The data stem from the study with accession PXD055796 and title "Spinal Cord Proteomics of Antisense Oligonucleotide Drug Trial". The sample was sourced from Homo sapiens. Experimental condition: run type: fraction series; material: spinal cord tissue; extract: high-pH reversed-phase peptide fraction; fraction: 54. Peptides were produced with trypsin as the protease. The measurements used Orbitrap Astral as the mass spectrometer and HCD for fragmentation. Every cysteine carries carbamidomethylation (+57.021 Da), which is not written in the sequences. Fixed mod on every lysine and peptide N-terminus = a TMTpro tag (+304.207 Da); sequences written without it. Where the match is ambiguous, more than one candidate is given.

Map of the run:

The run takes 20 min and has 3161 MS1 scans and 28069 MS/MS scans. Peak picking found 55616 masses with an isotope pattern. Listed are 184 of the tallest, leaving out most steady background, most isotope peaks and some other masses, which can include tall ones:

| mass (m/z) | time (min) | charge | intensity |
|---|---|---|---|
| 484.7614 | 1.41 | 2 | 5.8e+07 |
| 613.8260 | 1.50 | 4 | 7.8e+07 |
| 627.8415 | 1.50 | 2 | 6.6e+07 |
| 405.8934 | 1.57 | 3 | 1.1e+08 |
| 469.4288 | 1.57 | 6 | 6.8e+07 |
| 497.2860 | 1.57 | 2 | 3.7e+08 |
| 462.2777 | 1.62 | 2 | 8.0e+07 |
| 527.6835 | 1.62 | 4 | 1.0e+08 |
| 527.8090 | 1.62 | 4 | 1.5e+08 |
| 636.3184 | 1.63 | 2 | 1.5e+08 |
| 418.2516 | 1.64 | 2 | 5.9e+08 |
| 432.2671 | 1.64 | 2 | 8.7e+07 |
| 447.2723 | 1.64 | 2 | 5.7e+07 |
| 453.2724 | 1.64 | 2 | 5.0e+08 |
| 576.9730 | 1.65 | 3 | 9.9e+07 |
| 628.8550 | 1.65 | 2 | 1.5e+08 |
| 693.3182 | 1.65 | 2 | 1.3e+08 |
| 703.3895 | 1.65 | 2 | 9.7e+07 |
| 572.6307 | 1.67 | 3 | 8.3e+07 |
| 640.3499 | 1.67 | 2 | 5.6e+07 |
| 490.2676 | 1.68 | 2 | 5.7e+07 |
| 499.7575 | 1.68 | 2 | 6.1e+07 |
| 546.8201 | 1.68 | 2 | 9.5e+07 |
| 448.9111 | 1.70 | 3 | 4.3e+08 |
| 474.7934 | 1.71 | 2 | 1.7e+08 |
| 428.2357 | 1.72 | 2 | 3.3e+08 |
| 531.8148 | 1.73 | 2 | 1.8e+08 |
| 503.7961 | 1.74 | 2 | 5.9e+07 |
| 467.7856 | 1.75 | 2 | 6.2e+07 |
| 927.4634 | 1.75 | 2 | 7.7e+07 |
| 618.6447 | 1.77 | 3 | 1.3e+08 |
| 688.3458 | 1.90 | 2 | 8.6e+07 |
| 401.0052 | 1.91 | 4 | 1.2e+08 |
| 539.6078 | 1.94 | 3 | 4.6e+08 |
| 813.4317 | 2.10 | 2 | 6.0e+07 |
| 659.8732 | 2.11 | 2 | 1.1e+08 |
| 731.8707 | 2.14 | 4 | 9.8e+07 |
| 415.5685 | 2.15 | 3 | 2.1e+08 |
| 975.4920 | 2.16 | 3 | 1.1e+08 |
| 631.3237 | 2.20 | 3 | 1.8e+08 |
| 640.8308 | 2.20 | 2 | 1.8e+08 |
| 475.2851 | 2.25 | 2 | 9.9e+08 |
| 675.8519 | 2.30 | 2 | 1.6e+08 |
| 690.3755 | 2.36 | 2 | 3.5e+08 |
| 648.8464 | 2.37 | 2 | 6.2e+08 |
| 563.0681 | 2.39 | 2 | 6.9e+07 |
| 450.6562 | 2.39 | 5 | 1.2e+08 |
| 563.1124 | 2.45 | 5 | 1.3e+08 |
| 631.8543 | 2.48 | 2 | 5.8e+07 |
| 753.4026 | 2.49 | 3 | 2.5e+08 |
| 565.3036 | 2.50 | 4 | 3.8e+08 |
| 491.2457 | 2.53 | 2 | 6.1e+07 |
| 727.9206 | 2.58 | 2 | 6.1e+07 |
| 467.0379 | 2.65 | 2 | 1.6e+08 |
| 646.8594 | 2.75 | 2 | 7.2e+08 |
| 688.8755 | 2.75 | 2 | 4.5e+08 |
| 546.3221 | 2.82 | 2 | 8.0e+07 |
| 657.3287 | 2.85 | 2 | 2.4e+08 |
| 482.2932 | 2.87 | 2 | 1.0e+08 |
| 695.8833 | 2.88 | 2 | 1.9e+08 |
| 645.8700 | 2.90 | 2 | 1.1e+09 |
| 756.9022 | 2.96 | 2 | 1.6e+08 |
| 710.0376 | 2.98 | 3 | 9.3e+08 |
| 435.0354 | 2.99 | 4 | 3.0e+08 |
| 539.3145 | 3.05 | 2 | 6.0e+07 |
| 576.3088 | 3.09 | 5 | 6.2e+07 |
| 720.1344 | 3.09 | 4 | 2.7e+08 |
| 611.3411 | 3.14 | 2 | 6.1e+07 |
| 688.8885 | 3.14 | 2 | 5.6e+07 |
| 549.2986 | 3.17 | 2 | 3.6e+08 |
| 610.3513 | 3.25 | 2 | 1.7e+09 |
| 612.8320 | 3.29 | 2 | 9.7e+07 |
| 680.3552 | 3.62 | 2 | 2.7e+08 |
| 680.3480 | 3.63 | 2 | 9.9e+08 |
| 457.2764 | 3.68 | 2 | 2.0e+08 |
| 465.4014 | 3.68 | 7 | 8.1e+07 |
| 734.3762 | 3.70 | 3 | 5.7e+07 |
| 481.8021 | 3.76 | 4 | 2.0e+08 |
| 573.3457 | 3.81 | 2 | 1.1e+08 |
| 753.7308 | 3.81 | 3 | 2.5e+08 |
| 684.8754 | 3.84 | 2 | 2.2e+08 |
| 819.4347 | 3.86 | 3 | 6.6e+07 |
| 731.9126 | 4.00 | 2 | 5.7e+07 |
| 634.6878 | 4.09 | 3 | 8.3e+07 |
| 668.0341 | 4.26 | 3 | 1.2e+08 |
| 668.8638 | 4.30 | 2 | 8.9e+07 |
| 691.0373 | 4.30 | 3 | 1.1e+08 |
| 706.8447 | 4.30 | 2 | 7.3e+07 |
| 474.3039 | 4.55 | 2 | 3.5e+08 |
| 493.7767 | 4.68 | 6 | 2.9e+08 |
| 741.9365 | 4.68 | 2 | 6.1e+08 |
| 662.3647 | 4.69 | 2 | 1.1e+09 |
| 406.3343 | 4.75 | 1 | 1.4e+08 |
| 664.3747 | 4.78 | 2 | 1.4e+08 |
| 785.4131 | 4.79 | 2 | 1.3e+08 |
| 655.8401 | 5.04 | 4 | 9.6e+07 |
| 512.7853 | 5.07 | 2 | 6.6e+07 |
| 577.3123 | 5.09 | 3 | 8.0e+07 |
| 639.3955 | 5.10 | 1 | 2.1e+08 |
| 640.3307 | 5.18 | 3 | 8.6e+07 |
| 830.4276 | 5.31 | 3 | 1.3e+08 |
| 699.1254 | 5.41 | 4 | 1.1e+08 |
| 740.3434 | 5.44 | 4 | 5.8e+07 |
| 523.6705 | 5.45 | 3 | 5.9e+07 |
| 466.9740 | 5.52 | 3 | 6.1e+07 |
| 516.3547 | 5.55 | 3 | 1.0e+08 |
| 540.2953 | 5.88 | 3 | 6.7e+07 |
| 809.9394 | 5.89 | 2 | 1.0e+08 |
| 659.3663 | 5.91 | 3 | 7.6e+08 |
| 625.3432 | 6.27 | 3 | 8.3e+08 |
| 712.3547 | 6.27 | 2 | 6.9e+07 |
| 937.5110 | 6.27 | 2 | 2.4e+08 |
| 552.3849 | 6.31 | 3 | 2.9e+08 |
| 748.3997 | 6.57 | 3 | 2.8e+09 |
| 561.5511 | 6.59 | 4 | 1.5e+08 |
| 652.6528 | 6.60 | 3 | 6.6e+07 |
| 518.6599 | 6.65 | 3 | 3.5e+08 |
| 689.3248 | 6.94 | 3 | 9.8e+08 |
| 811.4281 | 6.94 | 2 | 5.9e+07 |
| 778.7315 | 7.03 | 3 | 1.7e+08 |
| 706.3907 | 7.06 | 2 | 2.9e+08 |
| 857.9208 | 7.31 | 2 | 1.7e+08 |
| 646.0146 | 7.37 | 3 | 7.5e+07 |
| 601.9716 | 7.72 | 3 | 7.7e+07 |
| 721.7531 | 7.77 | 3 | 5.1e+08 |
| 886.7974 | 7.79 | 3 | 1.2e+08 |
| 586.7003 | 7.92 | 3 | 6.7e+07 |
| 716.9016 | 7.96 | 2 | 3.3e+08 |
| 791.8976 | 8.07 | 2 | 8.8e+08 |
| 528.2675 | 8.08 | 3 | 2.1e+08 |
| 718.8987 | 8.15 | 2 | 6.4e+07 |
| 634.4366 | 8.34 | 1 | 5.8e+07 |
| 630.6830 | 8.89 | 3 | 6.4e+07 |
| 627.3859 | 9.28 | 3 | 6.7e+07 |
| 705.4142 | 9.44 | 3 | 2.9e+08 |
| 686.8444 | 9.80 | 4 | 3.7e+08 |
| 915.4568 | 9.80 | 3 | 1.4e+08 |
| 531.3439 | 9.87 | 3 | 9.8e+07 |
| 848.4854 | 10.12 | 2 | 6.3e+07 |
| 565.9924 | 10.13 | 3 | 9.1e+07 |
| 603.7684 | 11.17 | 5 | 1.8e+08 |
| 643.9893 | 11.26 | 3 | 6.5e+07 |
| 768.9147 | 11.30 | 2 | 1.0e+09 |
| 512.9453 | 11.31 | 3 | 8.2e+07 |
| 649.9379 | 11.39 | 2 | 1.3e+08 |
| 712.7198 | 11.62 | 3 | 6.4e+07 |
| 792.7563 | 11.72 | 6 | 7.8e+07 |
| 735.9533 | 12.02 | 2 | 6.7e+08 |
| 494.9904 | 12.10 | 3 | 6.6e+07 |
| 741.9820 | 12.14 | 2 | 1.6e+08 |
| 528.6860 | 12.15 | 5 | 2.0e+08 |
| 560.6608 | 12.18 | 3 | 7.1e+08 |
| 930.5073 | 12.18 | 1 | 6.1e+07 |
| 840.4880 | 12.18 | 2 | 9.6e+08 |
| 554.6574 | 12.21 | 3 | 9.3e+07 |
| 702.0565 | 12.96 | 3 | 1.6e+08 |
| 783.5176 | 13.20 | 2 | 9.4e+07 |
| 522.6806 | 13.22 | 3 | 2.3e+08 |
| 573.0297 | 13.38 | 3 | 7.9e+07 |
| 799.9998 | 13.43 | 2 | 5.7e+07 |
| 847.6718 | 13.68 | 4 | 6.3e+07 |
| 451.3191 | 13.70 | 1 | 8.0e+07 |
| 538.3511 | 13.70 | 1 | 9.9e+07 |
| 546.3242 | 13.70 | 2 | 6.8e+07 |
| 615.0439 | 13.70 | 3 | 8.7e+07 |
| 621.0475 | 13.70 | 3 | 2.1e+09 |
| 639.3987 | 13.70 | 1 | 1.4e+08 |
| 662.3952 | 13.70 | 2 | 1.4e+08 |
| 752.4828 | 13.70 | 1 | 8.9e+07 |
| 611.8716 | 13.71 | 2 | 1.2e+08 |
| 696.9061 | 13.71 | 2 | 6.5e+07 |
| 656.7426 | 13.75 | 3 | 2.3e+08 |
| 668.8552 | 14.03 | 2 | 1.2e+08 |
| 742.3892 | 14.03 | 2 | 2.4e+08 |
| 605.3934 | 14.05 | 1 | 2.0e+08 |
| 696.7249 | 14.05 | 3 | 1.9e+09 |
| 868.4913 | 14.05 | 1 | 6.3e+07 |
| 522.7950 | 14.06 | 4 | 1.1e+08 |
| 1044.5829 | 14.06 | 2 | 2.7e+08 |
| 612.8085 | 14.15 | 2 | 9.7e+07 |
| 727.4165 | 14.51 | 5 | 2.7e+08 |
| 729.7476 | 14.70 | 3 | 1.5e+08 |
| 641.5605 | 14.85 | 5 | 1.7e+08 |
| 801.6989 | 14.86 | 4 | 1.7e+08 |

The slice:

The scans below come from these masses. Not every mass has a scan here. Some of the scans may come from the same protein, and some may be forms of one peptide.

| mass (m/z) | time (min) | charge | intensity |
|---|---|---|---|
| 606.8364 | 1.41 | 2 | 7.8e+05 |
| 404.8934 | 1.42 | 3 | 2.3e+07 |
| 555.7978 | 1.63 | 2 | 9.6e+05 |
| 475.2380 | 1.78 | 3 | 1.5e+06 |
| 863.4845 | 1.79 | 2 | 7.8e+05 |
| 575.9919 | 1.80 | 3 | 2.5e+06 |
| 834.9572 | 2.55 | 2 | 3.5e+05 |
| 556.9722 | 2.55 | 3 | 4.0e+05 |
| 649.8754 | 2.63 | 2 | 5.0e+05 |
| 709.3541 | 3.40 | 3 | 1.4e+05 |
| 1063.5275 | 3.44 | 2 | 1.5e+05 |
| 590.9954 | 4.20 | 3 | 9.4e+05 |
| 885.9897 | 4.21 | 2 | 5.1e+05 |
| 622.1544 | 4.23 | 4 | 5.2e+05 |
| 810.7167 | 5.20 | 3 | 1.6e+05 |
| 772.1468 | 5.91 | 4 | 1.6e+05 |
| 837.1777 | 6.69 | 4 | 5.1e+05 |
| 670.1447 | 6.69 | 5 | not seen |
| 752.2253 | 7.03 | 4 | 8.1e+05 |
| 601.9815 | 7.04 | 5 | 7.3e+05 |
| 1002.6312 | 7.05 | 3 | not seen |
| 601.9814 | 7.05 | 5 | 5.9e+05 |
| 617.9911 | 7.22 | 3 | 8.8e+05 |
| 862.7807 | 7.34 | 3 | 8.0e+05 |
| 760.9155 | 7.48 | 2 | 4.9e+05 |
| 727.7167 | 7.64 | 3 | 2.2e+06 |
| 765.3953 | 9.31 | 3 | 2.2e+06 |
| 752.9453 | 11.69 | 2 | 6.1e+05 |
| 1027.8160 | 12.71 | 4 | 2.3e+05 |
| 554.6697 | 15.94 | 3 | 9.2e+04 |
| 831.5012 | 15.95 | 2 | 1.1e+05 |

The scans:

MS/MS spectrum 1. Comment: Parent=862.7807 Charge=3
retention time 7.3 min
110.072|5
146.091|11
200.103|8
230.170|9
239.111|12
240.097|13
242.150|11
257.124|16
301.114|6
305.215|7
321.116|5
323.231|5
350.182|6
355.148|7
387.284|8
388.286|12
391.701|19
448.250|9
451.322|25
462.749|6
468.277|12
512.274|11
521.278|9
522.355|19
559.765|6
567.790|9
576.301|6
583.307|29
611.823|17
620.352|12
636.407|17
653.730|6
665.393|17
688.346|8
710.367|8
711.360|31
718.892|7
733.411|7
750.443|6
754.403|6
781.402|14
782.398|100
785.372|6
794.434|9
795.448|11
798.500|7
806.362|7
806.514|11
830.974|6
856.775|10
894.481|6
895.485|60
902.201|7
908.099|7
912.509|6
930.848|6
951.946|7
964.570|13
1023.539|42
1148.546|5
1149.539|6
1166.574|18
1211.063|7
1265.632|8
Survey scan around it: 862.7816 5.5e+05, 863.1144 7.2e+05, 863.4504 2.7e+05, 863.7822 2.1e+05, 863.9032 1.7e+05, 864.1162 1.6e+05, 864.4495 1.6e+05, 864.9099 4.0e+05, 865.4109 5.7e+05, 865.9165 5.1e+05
Peak assignments: y1 +K 451.32, y2 +A 522.36, y3 +N 636.41, y4 +N 750.44, y8 1166.57, y9 +V 1265.63, b1 +Y 468.28, b2 +D 583.31, b3 +Q 711.36, b4 +A 782.40, b5 +L 895.49, b6 +Q 1023.54, y4-17 733.41, y8-18 1148.55, y8-17 1149.54, a4 754.40, parent-18^3 856.78, int. QA 200.10, int. LQ 242.15, int. QQ 257.12, int. DAN 301.11, whole tag 305.22
Plausible peptides:
1. YDQALQQAVVDDDANNAK 99%

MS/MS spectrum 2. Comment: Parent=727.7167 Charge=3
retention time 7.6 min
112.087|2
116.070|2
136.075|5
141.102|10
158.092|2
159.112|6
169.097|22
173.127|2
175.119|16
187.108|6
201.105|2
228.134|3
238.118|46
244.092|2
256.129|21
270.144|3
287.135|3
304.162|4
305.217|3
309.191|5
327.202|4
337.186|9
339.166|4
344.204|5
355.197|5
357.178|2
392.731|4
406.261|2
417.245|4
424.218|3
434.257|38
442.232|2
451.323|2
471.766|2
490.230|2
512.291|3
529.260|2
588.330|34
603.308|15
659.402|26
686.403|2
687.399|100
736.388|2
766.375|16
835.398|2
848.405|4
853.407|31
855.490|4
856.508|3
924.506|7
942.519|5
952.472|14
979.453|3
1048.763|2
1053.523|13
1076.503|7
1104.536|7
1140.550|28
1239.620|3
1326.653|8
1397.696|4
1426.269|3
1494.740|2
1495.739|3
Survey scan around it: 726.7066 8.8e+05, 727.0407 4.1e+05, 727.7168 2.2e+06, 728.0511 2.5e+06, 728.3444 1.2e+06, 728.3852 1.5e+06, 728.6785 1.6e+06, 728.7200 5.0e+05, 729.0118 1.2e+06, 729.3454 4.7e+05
Peak assignments: y1 +R 175.12, y2 +E 304.16, y3 +L 417.25, y5 +GE 603.31, y6 +Y 766.38, y7 +S 853.41, y8 +V 952.47, y9 +T 1053.52, y10 +S 1140.55, y11 +V 1239.62, y12 +S 1326.65, y13 +A 1397.70, y14 +P 1494.74, b1 +E 434.26, b3 +PG 588.33, b4 +V 687.40, b6 +PA 855.49, b7 +S 942.52, y1-17 158.09, y2-17 287.14, y4-17 529.26, y7-18 835.40, b7-18 924.51, a1 406.26, a4 659.40, int. PA-28 141.10, int. SV-28 159.11, int. PA 169.10, int. SV 187.11, int. PAS-18 238.12, int. PAS 256.13, int. VPAS 355.20, int. PASVS 442.23, imm. R-17 112.09, imm. Y 136.08, y14 iso1 1495.74
Plausible peptides:
1. EPGVPASVSTVSYGELER 99%

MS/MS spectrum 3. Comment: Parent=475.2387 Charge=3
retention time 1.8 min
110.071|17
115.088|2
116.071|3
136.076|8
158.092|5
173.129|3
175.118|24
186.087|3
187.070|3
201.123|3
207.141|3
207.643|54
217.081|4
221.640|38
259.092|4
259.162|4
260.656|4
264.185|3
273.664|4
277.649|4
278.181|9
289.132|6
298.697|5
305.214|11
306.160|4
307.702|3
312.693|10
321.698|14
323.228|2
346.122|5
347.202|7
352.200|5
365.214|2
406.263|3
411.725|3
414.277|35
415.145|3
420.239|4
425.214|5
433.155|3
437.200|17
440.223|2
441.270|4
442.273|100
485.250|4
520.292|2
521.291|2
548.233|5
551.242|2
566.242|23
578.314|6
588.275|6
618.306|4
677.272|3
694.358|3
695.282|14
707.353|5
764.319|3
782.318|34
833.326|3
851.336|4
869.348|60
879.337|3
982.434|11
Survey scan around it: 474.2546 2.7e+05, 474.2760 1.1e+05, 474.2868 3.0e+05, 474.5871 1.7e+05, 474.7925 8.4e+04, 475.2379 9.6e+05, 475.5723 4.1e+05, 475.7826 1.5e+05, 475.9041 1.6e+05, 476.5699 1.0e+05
Peak assignments: y1 +R 175.12, y2 +M 306.16, y3 +M 437.20, y4 +E 566.24, y5 +E 695.28, y6 +S 782.32, y7 +S 869.35, y8 +L 982.43, b1 +H 442.27, b1^2 221.64, b2^2 +L 278.18, b3^2 +S 321.70, b4^2 +S 365.21, y1-17 158.09, y2-17 289.13, y4-18 548.23, y5-18 677.27, y7-18 851.34, b3-18^2 312.69, b6-18^2 485.25, a1 414.28, int. LS-28 173.13, int. LS 201.12, int. SE 217.08, int. EE 259.09, int. SEE 346.12, int. SSEE 433.16, imm. H 110.07, whole tag 305.21
Plausible peptides:
1. HLSSEEMMR 99%

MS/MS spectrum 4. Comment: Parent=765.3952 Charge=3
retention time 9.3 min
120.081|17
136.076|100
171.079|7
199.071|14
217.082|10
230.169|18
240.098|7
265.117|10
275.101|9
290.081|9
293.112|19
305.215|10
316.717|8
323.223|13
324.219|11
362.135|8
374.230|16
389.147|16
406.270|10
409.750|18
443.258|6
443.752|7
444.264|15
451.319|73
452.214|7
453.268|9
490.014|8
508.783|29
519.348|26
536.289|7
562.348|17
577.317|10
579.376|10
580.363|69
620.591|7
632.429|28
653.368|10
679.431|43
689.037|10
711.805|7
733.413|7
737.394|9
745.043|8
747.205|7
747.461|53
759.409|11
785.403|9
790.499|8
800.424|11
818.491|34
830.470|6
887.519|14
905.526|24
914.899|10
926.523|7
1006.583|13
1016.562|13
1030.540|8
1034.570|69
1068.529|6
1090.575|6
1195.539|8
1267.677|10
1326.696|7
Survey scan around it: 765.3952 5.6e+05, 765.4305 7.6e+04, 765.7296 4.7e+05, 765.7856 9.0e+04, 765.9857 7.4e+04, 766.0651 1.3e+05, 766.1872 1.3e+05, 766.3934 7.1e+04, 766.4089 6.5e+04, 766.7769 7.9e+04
Peak assignments: y1 +K 451.32, y2 +E 580.36, y3 +V 679.43, b1 +T 406.27, b2 +L 519.35, b3 +L 632.43, b4 +D 747.46, b5 +A 818.49, b6 +S 905.53, b7 +E 1034.57, b9 +YE 1326.70, y2-18 562.35, b6-18 887.52, b7-18 1016.56, a5 790.50, int. SE-18 199.07, int. SE 217.08, int. EY-28 265.12, int. EY-18 275.10, int. EC 290.08, int. EY 293.11, int. CEV 389.15, imm. Y 136.08, whole tag 305.22
Plausible peptides:
1. TLLDASEYECEVEK 99%

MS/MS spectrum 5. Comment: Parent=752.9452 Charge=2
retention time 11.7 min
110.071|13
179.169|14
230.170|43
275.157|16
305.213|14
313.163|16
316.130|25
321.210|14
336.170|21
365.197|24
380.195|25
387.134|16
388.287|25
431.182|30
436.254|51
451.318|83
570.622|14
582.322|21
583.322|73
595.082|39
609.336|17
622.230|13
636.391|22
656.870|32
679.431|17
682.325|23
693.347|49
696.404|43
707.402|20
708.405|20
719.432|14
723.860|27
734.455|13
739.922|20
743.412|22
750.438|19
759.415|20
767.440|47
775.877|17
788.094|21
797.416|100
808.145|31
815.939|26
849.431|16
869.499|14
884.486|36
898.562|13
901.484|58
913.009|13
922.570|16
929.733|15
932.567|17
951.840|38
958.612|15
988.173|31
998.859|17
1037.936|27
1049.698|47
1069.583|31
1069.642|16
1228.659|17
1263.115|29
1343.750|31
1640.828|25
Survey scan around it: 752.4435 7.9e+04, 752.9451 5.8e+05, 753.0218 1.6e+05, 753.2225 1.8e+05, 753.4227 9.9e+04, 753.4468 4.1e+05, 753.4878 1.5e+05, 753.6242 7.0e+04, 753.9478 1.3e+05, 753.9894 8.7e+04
Peak assignments: y1 +K 451.32, y5 922.57, y6 +F 1069.64, b1 +M 436.25, b2 +F 583.32, b3 +L 696.40, b4 +A 767.44, whole tag 305.21
Plausible peptides:
1. MFLATWK 95%

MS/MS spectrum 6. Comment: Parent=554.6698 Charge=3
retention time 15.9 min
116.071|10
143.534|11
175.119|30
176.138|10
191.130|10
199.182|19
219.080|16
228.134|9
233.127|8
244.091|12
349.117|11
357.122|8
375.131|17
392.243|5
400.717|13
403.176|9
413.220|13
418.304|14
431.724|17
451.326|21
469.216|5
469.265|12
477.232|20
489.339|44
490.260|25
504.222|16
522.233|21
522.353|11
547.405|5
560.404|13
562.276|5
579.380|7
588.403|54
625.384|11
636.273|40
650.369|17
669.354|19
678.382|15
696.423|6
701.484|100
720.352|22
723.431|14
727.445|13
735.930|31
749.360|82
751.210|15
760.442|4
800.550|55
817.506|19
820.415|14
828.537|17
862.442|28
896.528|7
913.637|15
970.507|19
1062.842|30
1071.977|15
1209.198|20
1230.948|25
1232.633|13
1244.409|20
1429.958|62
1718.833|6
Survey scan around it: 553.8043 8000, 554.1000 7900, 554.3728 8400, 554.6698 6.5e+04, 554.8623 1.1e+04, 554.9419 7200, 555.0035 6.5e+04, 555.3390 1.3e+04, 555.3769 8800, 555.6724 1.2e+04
Peak assignments: y1 +R 175.12, y4 +EMS 522.23, y5 +N 636.27, y6 +L 749.36, y7 +L 862.44, y7^2 431.72, b1 +I 418.30, b2 +A 489.34, b3 +V 588.40, b4 +L 701.48, b5 +V 800.55, b6 +L 913.64, y4-18 504.22, a3 560.40, int. MS 219.08, int. LN 228.13, int. NE 244.09, int. NEM-18 357.12, int. NEM 375.13
Plausible peptides:
1. IAVLVLLNEMSR 99%

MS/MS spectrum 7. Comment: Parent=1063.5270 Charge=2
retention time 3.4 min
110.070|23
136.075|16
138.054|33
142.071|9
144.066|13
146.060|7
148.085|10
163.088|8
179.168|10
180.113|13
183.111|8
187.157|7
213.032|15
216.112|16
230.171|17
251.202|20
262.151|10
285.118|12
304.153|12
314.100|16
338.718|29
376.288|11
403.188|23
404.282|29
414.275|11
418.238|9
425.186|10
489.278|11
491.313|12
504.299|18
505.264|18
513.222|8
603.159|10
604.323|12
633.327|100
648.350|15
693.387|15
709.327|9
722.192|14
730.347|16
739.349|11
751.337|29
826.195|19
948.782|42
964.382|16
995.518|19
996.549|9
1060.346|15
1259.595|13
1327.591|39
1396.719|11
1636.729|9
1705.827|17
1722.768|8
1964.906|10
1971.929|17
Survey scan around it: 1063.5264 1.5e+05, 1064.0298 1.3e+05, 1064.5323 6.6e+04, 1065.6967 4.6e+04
Peak assignments: y4 418.24, y5 +A 489.28, y7 +GS 633.33, y17 1722.77, b1 +V 404.28, b2 +S 491.31, b4 +AM 693.39, y8-18 730.35, a1 376.29
Plausible peptides:
1. VSAMDNTQQVDGSASVGR 90%

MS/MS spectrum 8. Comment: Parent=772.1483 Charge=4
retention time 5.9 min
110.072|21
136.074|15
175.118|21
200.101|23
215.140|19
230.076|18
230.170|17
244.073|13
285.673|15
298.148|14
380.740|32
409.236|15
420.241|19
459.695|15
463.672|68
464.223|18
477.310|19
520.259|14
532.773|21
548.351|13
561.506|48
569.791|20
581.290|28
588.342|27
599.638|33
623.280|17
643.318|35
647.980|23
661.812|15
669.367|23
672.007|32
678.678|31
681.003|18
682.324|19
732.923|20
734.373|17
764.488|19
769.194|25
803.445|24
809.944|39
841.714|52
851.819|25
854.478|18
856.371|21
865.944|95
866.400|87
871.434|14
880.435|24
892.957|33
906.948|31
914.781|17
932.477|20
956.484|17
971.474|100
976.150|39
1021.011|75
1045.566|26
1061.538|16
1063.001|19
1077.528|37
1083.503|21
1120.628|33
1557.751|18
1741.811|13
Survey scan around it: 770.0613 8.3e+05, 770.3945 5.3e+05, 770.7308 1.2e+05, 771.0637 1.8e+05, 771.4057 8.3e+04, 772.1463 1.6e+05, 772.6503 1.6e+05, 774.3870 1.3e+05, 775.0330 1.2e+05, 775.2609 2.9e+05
Peak assignments: y1 +R 175.12, y5 588.34, y7 +QS 803.45, y8 +E 932.48, y9 +L 1045.57, b1 +D 420.24, b13^2 871.43, b13^3 581.29, b14^2 +A 906.95, b15^2 +E 971.47, b15^3 647.98, b16^2 +V 1021.01, b16^3 681.00, y5-18^2 285.67, y14-17 1557.75, imm. H 110.07
Plausible peptides:
1. DVGCSGLHRPQTEAEVLEQSAQTLR 90%

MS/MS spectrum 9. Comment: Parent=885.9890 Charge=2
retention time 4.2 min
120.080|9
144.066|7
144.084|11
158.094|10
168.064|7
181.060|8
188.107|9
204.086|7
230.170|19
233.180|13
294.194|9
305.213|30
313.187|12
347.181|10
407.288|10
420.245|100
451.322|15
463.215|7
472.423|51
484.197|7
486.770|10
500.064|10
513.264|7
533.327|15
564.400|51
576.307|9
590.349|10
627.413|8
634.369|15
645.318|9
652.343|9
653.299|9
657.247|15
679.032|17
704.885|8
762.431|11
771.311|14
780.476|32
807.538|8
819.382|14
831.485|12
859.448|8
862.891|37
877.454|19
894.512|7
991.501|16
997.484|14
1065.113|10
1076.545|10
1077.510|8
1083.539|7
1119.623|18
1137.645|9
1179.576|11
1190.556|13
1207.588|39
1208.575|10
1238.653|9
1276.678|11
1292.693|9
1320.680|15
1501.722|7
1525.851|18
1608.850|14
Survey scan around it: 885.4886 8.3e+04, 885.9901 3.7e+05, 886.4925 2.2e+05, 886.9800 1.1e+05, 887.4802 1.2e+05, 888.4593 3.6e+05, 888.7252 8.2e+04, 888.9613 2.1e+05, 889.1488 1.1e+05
Peak assignments: y1 +K 451.32, y2 +L 564.40, y4 +SE 780.48, y5 +N 894.51, y8 +TQD 1238.65, b1 +D 420.25, b2 +I 533.33, b3 +T 634.37, b4 +Q 762.43, b5 +D 877.45, b6 +N 991.50, b8 +SE 1207.59, b9 +L 1320.68, b5-18 859.45, b8-17 1190.56, a8 1179.58, whole tag 305.21
Plausible peptides:
1. DITQDNSELK 99%

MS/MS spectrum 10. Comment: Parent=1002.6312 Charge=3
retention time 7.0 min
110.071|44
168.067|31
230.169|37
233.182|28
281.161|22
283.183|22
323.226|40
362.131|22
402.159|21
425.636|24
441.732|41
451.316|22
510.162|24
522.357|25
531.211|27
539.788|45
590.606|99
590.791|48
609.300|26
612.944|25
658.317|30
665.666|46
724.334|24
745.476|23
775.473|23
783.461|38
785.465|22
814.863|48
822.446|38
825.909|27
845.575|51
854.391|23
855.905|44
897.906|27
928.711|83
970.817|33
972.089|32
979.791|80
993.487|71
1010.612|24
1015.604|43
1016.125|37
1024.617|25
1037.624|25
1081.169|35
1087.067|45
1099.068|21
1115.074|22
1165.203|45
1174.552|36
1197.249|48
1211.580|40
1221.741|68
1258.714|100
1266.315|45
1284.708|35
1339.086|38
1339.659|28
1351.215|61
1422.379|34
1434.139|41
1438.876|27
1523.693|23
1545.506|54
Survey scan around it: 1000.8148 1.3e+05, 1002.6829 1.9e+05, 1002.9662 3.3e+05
Peak assignments: y1 +K 451.32, y5 845.58, b14^2 1024.62, b15^2 +I 1081.17, b17^2 +PA 1165.20, b18^2 +I 1221.74, b8-18^2 745.48, b13-18^2 972.09, b14-18^2 1015.60, imm. H 110.07
Plausible peptides:
1. VAHPIRPKPPSATSIPAILK 90%

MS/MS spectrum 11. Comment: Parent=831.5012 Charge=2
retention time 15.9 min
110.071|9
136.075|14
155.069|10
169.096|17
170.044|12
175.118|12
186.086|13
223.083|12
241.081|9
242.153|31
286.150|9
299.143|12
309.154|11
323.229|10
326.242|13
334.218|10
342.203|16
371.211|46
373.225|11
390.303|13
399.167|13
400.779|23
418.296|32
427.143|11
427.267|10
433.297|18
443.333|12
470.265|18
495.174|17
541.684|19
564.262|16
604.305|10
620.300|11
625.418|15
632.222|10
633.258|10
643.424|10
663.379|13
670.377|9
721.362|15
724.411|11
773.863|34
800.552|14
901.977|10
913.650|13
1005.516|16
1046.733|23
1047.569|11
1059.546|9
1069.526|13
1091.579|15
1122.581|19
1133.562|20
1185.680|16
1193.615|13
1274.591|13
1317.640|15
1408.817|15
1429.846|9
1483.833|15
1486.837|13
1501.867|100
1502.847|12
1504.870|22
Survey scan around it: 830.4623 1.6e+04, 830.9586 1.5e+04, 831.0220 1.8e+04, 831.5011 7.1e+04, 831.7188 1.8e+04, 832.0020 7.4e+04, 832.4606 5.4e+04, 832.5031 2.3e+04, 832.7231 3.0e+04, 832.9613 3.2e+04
The same neutral mass as scan 6, at another charge and at about the same time. Shared peaks include scan 6's b1, b5, b6 and y1.
Peak assignments: y1 +R 175.12, b1 +I 418.30, b5 800.55, b6 +L 913.65, a1 390.30
Plausible peptides:
1. IAVLVLLNEMSR 90%

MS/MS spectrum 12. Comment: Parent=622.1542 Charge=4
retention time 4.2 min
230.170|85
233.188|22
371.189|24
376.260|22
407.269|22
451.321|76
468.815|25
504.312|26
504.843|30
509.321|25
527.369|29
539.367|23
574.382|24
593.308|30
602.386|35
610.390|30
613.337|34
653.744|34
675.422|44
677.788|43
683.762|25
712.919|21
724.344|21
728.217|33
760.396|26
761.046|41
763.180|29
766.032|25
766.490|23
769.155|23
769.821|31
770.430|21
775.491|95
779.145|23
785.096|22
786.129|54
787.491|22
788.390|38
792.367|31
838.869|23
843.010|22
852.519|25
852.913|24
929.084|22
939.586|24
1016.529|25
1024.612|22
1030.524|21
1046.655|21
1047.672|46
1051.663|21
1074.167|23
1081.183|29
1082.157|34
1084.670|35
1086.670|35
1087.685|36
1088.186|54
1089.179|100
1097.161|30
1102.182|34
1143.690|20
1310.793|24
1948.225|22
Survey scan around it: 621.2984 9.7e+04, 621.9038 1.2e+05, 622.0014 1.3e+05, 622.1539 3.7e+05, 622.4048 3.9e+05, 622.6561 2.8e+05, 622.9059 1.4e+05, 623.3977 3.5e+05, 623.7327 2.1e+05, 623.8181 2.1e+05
Peak assignments: y1 +K 451.32, y4^2 +GIK 527.37, y10^2 775.49, b3 +AAG 504.31, b4^2 +K 468.82, b7^2 +GPL 602.39, y10-18^2 766.49, y13-18^2 1046.66
Plausible peptides:
1. AAGKGPLATGGIKK 90%

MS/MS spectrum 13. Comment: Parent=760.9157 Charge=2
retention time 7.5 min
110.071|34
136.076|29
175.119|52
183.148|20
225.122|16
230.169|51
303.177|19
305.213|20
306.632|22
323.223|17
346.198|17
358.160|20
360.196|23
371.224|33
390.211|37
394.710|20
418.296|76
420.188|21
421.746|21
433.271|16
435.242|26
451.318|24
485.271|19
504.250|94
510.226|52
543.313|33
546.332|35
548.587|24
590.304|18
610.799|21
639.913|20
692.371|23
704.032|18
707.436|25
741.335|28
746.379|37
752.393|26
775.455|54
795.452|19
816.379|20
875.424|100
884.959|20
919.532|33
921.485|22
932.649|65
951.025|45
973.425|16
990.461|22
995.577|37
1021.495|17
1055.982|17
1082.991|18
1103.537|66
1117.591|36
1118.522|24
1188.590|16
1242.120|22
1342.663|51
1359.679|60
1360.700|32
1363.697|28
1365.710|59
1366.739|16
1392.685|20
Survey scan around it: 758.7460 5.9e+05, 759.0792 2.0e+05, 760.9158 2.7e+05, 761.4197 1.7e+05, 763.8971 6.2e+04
Peak assignments: y1 +R 175.12, y2 +Q 303.18, y3 +S 390.21, y4 +N 504.25, y6 +LE 746.38, y7 +E 875.42, y8 +D 990.46, y9 +I 1103.54, b1 +L 418.30, b4 +IDE 775.46, y8-17 973.43, parent-17^2 752.39, int. IDE 358.16, whole tag 305.21
Plausible peptides:
1. LIDELENSQR 99%

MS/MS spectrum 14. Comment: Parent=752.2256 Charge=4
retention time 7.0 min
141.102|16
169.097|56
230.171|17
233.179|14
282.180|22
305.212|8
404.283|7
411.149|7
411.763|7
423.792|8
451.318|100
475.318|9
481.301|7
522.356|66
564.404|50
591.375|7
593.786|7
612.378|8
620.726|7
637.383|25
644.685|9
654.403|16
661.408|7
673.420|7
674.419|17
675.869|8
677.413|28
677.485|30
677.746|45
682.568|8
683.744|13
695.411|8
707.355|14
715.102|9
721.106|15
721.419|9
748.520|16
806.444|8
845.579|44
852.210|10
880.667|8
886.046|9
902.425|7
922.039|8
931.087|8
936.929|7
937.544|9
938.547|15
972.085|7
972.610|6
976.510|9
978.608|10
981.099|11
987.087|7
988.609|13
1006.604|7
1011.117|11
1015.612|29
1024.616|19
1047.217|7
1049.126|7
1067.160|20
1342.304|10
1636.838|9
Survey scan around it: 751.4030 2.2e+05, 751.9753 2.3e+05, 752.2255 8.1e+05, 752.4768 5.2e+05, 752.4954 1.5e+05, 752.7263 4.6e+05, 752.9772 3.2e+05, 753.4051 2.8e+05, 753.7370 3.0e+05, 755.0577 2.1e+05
Same neutral mass as scan 10, in a different charge state and at about the same time. Recurring here: that scan's b14^2, y1 and y5.
Peak assignments: y1 +K 451.32, y2 +L 564.40, y3 +I 677.49, y4 +A 748.52, y5 +P 845.58, b1 +V 404.28, b2 +A 475.32, b3 +H 612.38, b5^2 +PI 411.76, b6 +R 978.61, b12^3 620.73, b13^2 +T 981.10, b13^3 654.40, b14^2 +S 1024.62, b15^3 +I 721.11, b6-17^2 481.30, b11-18^2 886.05, b13-18^2 972.09, b14-18^2 1015.61, int. IPA 282.18, whole tag 305.21
Plausible peptides:
1. VAHPIRPKPPSATSIPAILK 99%

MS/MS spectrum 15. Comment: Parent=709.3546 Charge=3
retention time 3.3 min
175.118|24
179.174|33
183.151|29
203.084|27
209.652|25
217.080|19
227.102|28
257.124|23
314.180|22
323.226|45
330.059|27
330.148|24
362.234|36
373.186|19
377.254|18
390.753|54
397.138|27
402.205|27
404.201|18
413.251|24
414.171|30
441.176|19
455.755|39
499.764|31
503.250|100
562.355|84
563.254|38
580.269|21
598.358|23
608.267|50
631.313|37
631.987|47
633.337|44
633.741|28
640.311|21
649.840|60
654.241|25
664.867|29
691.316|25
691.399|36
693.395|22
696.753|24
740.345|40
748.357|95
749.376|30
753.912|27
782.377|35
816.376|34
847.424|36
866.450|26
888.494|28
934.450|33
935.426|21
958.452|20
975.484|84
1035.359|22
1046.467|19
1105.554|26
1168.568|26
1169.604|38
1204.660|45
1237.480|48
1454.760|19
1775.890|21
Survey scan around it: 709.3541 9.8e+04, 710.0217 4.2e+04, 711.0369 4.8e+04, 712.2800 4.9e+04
Peak assignments: y1 +R 175.12, y7 633.34, y8 +D 748.36, y9 +V 847.42, y10 +Q 975.48, b3 +VSA 562.36, b4 +M 693.40, y3-17 314.18, y10-17 958.45
Plausible peptides:
1. VSAMDNTQQVDGSASVGR 90%

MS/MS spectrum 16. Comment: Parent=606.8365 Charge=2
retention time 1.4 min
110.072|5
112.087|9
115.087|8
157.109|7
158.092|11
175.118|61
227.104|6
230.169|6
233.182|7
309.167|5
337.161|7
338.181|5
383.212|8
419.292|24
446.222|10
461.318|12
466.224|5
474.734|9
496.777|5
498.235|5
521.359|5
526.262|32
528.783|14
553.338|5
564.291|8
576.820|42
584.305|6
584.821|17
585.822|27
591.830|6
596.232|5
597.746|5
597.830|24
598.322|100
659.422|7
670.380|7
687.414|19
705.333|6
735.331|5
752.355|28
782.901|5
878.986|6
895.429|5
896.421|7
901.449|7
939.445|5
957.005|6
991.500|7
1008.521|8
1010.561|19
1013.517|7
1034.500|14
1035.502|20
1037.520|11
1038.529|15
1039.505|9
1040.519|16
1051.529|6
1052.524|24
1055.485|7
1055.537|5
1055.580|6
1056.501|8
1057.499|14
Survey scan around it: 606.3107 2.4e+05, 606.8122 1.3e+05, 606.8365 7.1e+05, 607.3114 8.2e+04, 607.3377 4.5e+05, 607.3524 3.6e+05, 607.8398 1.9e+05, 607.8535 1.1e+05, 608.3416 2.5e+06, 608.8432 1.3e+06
Peak assignments: y1 +R 175.12, y2 +Y 338.18, y4 +TS 526.26, y6 +PE 752.36, b1 +R 461.32, b3 +PE 687.41, y1-18 157.11, y1-17 158.09, y6-17 735.33, b3-17 670.38, a3 659.42, parent-18^2 597.83, parent-17^2 598.32, imm. R-17 112.09
Plausible peptides:
1. RPETSYR 85%

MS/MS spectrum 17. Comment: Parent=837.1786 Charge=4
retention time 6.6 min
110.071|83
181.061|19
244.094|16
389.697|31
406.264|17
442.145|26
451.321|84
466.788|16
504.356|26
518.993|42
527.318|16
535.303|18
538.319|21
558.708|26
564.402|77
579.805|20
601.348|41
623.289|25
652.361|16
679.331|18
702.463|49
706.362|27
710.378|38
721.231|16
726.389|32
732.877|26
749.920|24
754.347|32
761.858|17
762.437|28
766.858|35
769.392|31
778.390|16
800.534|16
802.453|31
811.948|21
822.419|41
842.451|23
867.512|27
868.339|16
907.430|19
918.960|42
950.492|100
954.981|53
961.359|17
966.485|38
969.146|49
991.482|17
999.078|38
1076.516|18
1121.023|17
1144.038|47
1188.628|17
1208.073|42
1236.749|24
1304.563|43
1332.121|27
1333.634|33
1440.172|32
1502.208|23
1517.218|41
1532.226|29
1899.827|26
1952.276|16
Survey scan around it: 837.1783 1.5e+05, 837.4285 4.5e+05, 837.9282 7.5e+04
Peak assignments: y1 +K 451.32, y2 +L 564.40, y4 +VH 800.53, y8^2 652.36, b1 +T 406.26, b2 +E 535.30, b4 +QD 778.39, b5 +E 907.43, b9^2 842.45, y11-18^2 822.42, b11-18^2 954.98, imm. H 110.07
Plausible peptides:
1. TEQDETGKWNEDEDQMVHLK at M+1 90%

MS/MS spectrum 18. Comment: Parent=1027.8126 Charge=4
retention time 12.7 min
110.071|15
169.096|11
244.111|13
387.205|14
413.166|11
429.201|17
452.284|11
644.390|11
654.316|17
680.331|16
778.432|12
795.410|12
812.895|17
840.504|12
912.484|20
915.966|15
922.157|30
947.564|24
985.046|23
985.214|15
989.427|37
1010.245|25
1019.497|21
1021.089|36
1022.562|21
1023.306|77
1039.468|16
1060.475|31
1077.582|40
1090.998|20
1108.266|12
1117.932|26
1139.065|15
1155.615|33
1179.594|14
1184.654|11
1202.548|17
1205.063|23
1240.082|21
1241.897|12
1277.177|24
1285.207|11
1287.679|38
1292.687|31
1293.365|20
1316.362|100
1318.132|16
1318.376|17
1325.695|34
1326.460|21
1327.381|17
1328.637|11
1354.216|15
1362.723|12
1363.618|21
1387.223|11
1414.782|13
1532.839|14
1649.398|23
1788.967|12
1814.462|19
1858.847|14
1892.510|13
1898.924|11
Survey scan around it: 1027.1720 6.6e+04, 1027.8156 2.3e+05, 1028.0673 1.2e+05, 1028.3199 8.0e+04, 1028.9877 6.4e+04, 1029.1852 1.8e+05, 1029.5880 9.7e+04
Peak assignments: no assignments
Plausible peptides: none found

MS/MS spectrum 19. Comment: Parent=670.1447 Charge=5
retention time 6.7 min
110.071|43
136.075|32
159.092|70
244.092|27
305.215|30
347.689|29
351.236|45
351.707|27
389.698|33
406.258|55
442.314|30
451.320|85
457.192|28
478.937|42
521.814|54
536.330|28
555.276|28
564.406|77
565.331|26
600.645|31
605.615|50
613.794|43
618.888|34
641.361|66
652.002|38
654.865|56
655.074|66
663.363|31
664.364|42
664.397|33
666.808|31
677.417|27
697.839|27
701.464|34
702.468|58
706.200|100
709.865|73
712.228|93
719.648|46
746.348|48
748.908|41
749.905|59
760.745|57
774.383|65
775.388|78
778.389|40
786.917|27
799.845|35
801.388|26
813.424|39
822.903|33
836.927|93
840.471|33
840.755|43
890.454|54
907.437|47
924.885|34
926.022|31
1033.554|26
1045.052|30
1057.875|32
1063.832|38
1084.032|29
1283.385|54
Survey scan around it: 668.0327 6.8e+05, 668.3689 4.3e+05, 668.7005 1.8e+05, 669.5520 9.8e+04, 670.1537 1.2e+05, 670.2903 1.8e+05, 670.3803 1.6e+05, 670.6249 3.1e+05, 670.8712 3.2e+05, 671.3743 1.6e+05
Peak assignments: y1 +K 451.32, y2 +L 564.41, y3 +H 701.46, y3^2 351.24, y9^2 709.87, y10^2 +E 774.38, y13^3 +KWN 760.75, y15^3 +TG 813.42, b1 +T 406.26, b3 +EQ 663.36, b4 +D 778.39, b5 +E 907.44, y6-17^2 521.81, y11-17^2 822.90, b10-18^2 890.45, parent^4 836.93, imm. H 110.07, imm. W 159.09, whole tag 305.22, b3 iso1 664.36, y3 iso1 702.47
Plausible peptides:
1. TEQDETGKWNEDEDQMVHLK at M+2 98%

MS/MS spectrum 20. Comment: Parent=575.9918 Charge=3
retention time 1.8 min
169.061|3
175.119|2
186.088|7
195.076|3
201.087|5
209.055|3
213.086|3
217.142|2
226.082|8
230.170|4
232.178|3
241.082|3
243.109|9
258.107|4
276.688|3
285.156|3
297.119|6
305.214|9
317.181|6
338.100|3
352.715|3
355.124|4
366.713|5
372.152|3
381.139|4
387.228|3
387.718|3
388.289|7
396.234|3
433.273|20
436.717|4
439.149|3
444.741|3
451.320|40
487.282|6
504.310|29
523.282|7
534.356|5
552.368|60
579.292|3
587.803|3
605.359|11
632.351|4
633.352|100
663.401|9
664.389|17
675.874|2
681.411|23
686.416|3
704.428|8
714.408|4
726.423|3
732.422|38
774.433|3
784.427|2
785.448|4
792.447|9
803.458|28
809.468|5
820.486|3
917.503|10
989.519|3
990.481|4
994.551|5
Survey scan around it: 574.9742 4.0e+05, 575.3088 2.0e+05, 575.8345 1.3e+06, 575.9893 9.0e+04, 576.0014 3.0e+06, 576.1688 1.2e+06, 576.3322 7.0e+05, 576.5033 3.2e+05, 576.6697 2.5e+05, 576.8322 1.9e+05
Peak assignments: y1 +K 451.32, y2 +T 552.37, y2^2 276.69, y3 +E 681.41, y4 +Q 809.47, y6 +AN 994.55, b1 +Q 433.27, b2 +A 504.31, b3 +E 633.35, b4 +V 732.42, b5 +A 803.46, b6 +N 917.50, y2-18 534.36, y3-18 663.40, y3-17 664.39, y4-17 792.45, y4-18^2 396.23, b2-17 487.28, b4-18 714.41, b5-18 785.45, a3 605.36, a4 704.43, int. AN 186.09, int. AE 201.09, int. NQ 243.11, int. QE 258.11, int. VAN 285.16, int. NQE 372.15, whole tag 305.21
Plausible peptides:
1. QAEVANQETK 99%

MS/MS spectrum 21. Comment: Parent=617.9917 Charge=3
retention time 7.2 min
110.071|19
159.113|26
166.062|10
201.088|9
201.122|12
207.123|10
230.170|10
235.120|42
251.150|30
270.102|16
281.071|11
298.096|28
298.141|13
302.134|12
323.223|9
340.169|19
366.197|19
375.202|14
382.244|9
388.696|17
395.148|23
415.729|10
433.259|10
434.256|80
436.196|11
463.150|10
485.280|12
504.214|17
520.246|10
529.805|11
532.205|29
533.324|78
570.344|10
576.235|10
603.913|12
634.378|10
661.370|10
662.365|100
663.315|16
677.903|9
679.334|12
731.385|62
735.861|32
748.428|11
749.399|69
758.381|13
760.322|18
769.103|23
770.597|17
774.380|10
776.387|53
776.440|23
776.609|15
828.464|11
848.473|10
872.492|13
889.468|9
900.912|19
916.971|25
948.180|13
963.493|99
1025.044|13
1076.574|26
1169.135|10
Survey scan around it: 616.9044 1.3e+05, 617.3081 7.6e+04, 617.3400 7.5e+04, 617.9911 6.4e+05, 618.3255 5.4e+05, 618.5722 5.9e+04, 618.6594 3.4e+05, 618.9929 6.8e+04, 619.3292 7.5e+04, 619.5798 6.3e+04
Peak assignments: y3 +HLI 382.24, y5 +HC 679.33, y5^2 340.17, y6 +P 776.39, y6^2 388.70, y7 +L 889.47, b1 +E 434.26, b2 +V 533.32, b3 +E 662.37, b4 +S 749.40, b5 +V 848.47, b6 +D 963.49, b7 +L 1076.57, b10^2 +PHC 735.86, b4-18 731.39, a3 634.38, int. PH-28 207.12, int. PH 235.12, int. HL 251.15, int. HC-28 270.10, int. HC 298.10, int. SVD 302.13, int. PHC 395.15, int. PHCH 532.21, imm. H 110.07
Plausible peptides:
1. EVESVDLPHCHLI 99%

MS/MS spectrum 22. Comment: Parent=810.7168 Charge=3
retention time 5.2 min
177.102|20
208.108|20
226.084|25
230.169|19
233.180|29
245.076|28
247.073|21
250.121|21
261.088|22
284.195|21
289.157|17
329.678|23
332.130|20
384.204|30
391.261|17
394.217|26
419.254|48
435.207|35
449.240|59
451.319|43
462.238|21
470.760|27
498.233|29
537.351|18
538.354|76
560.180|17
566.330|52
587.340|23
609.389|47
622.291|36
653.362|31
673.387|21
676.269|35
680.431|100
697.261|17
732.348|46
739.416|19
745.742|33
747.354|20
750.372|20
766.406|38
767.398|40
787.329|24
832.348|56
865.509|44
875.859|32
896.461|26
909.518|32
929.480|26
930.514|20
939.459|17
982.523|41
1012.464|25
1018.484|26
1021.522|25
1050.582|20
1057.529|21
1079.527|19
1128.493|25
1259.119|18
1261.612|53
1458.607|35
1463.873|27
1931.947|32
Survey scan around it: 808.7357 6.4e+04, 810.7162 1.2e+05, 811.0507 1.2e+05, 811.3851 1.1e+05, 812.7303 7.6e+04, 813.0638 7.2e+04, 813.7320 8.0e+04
Peak assignments: y1 +K 451.32, y2 +S 538.35, y3 +A 609.39, y4 +A 680.43, y6 +YS 930.51, b1 +N 419.25, b2 +F 566.33, b3 +S 653.36, b4 +N 767.40, b7 +MDD 1128.49, b4-17 750.37, a1 391.26
Plausible peptides:
1. NFSNMDDEENYSAASK 99%

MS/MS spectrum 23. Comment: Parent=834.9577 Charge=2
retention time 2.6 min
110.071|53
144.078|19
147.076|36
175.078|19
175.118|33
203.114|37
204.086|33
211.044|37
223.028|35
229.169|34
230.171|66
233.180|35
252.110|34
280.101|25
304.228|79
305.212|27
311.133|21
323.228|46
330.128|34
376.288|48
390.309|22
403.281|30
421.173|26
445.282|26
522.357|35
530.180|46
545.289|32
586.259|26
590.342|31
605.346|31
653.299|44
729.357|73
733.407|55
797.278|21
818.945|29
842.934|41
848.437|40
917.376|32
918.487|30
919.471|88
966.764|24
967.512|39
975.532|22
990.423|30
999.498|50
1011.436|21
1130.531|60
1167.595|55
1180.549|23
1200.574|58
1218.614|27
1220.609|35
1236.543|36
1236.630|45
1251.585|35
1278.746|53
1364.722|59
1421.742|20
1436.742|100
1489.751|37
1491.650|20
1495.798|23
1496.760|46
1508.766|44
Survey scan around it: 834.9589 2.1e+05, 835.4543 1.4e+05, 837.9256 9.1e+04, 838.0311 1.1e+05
Peak assignments: y2 +AK 522.36, b4 733.41, b5 +D 848.44, b6 +A 919.47, y6-18 918.49, b8-17 1130.53, b9-18 1200.57, a1 376.29
Plausible peptides:
1. VVDDDANNAK 98%

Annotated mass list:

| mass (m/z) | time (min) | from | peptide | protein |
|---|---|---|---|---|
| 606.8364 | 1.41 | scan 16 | RPETSYR | TNC |
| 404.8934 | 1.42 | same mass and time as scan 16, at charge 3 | RPETSYR | TNC |
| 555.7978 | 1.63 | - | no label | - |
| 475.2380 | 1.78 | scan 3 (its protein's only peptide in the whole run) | HLSSEEMMR | TCEAL3 (or a close relative) (rests on one peptide) |
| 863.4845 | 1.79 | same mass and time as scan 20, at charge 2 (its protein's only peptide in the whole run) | QAEVANQETK | HMGN1 (rests on one peptide) |
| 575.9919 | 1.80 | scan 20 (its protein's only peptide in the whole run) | QAEVANQETK | HMGN1 (rests on one peptide) |
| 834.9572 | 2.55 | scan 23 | VVDDDANNAK | CD81 |
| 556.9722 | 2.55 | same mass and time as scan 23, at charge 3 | VVDDDANNAK | CD81 |
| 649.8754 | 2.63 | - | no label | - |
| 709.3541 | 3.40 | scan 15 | VSAMDNTQQVDGSASVGR | EPB41L1 |
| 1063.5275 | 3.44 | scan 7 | VSAMDNTQQVDGSASVGR | EPB41L1 |
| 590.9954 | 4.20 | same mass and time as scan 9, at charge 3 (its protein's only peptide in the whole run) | DITQDNSELK | TAPT1 (rests on one peptide) |
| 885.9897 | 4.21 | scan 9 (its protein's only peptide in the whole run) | DITQDNSELK | TAPT1 (rests on one peptide) |
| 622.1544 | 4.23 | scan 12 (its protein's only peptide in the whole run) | AAGKGPLATGGIKK | TMA7 (rests on one peptide) |
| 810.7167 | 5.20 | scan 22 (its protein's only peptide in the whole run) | NFSNMDDEENYSAASK | ZW10 (rests on one peptide) |
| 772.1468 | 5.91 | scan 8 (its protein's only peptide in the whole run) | DVGCSGLHRPQTEAEVLEQSAQTLR | RASA4 (or a close relative) (rests on one peptide) |
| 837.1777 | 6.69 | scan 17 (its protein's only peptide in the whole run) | TEQDETGKWNEDEDQMVHLK at M+1 | DPYD (rests on one peptide) |
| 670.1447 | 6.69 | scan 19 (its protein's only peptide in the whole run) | TEQDETGKWNEDEDQMVHLK at M+2 | DPYD (rests on one peptide) |
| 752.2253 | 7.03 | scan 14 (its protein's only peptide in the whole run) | VAHPIRPKPPSATSIPAILK | PRPF19 (rests on one peptide) |
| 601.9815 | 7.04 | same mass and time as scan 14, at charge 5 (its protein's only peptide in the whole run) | VAHPIRPKPPSATSIPAILK | PRPF19 (rests on one peptide) |
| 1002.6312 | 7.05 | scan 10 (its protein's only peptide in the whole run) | VAHPIRPKPPSATSIPAILK | PRPF19 (rests on one peptide) |
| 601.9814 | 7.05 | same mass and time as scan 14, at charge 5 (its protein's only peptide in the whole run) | VAHPIRPKPPSATSIPAILK | PRPF19 (rests on one peptide) |
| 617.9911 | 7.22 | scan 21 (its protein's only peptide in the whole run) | EVESVDLPHCHLI | PON2 (rests on one peptide) |
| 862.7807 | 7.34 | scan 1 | YDQALQQAVVDDDANNAK | CD81 |
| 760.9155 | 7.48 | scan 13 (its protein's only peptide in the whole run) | LIDELENSQR | KIF21B (rests on one peptide) |
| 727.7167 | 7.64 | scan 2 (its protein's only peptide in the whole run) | EPGVPASVSTVSYGELER | MYH14 (rests on one peptide) |
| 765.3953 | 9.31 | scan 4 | TLLDASEYECEVEK | EPB41L1 |
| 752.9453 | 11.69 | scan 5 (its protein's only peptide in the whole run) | MFLATWK | AP1B1 (rests on one peptide) |
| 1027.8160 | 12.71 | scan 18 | no label | - |
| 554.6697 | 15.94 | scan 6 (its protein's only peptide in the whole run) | IAVLVLLNEMSR | ANAPC5 (rests on one peptide) |
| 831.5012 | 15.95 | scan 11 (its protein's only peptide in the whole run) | IAVLVLLNEMSR | ANAPC5 (rests on one peptide) |

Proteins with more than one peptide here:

- Scans 1 and 23: 2 peptides of CD81 antigen (CD81, P60033). These scans cover residues 127-144 of its 236 residues.
- Scans 4, 7 and 15: 2 peptides of Band 4.1-like protein 1 (EPB41L1, Q9H4G0). These scans cover residues 102-115 and 721-738 of its 881 residues.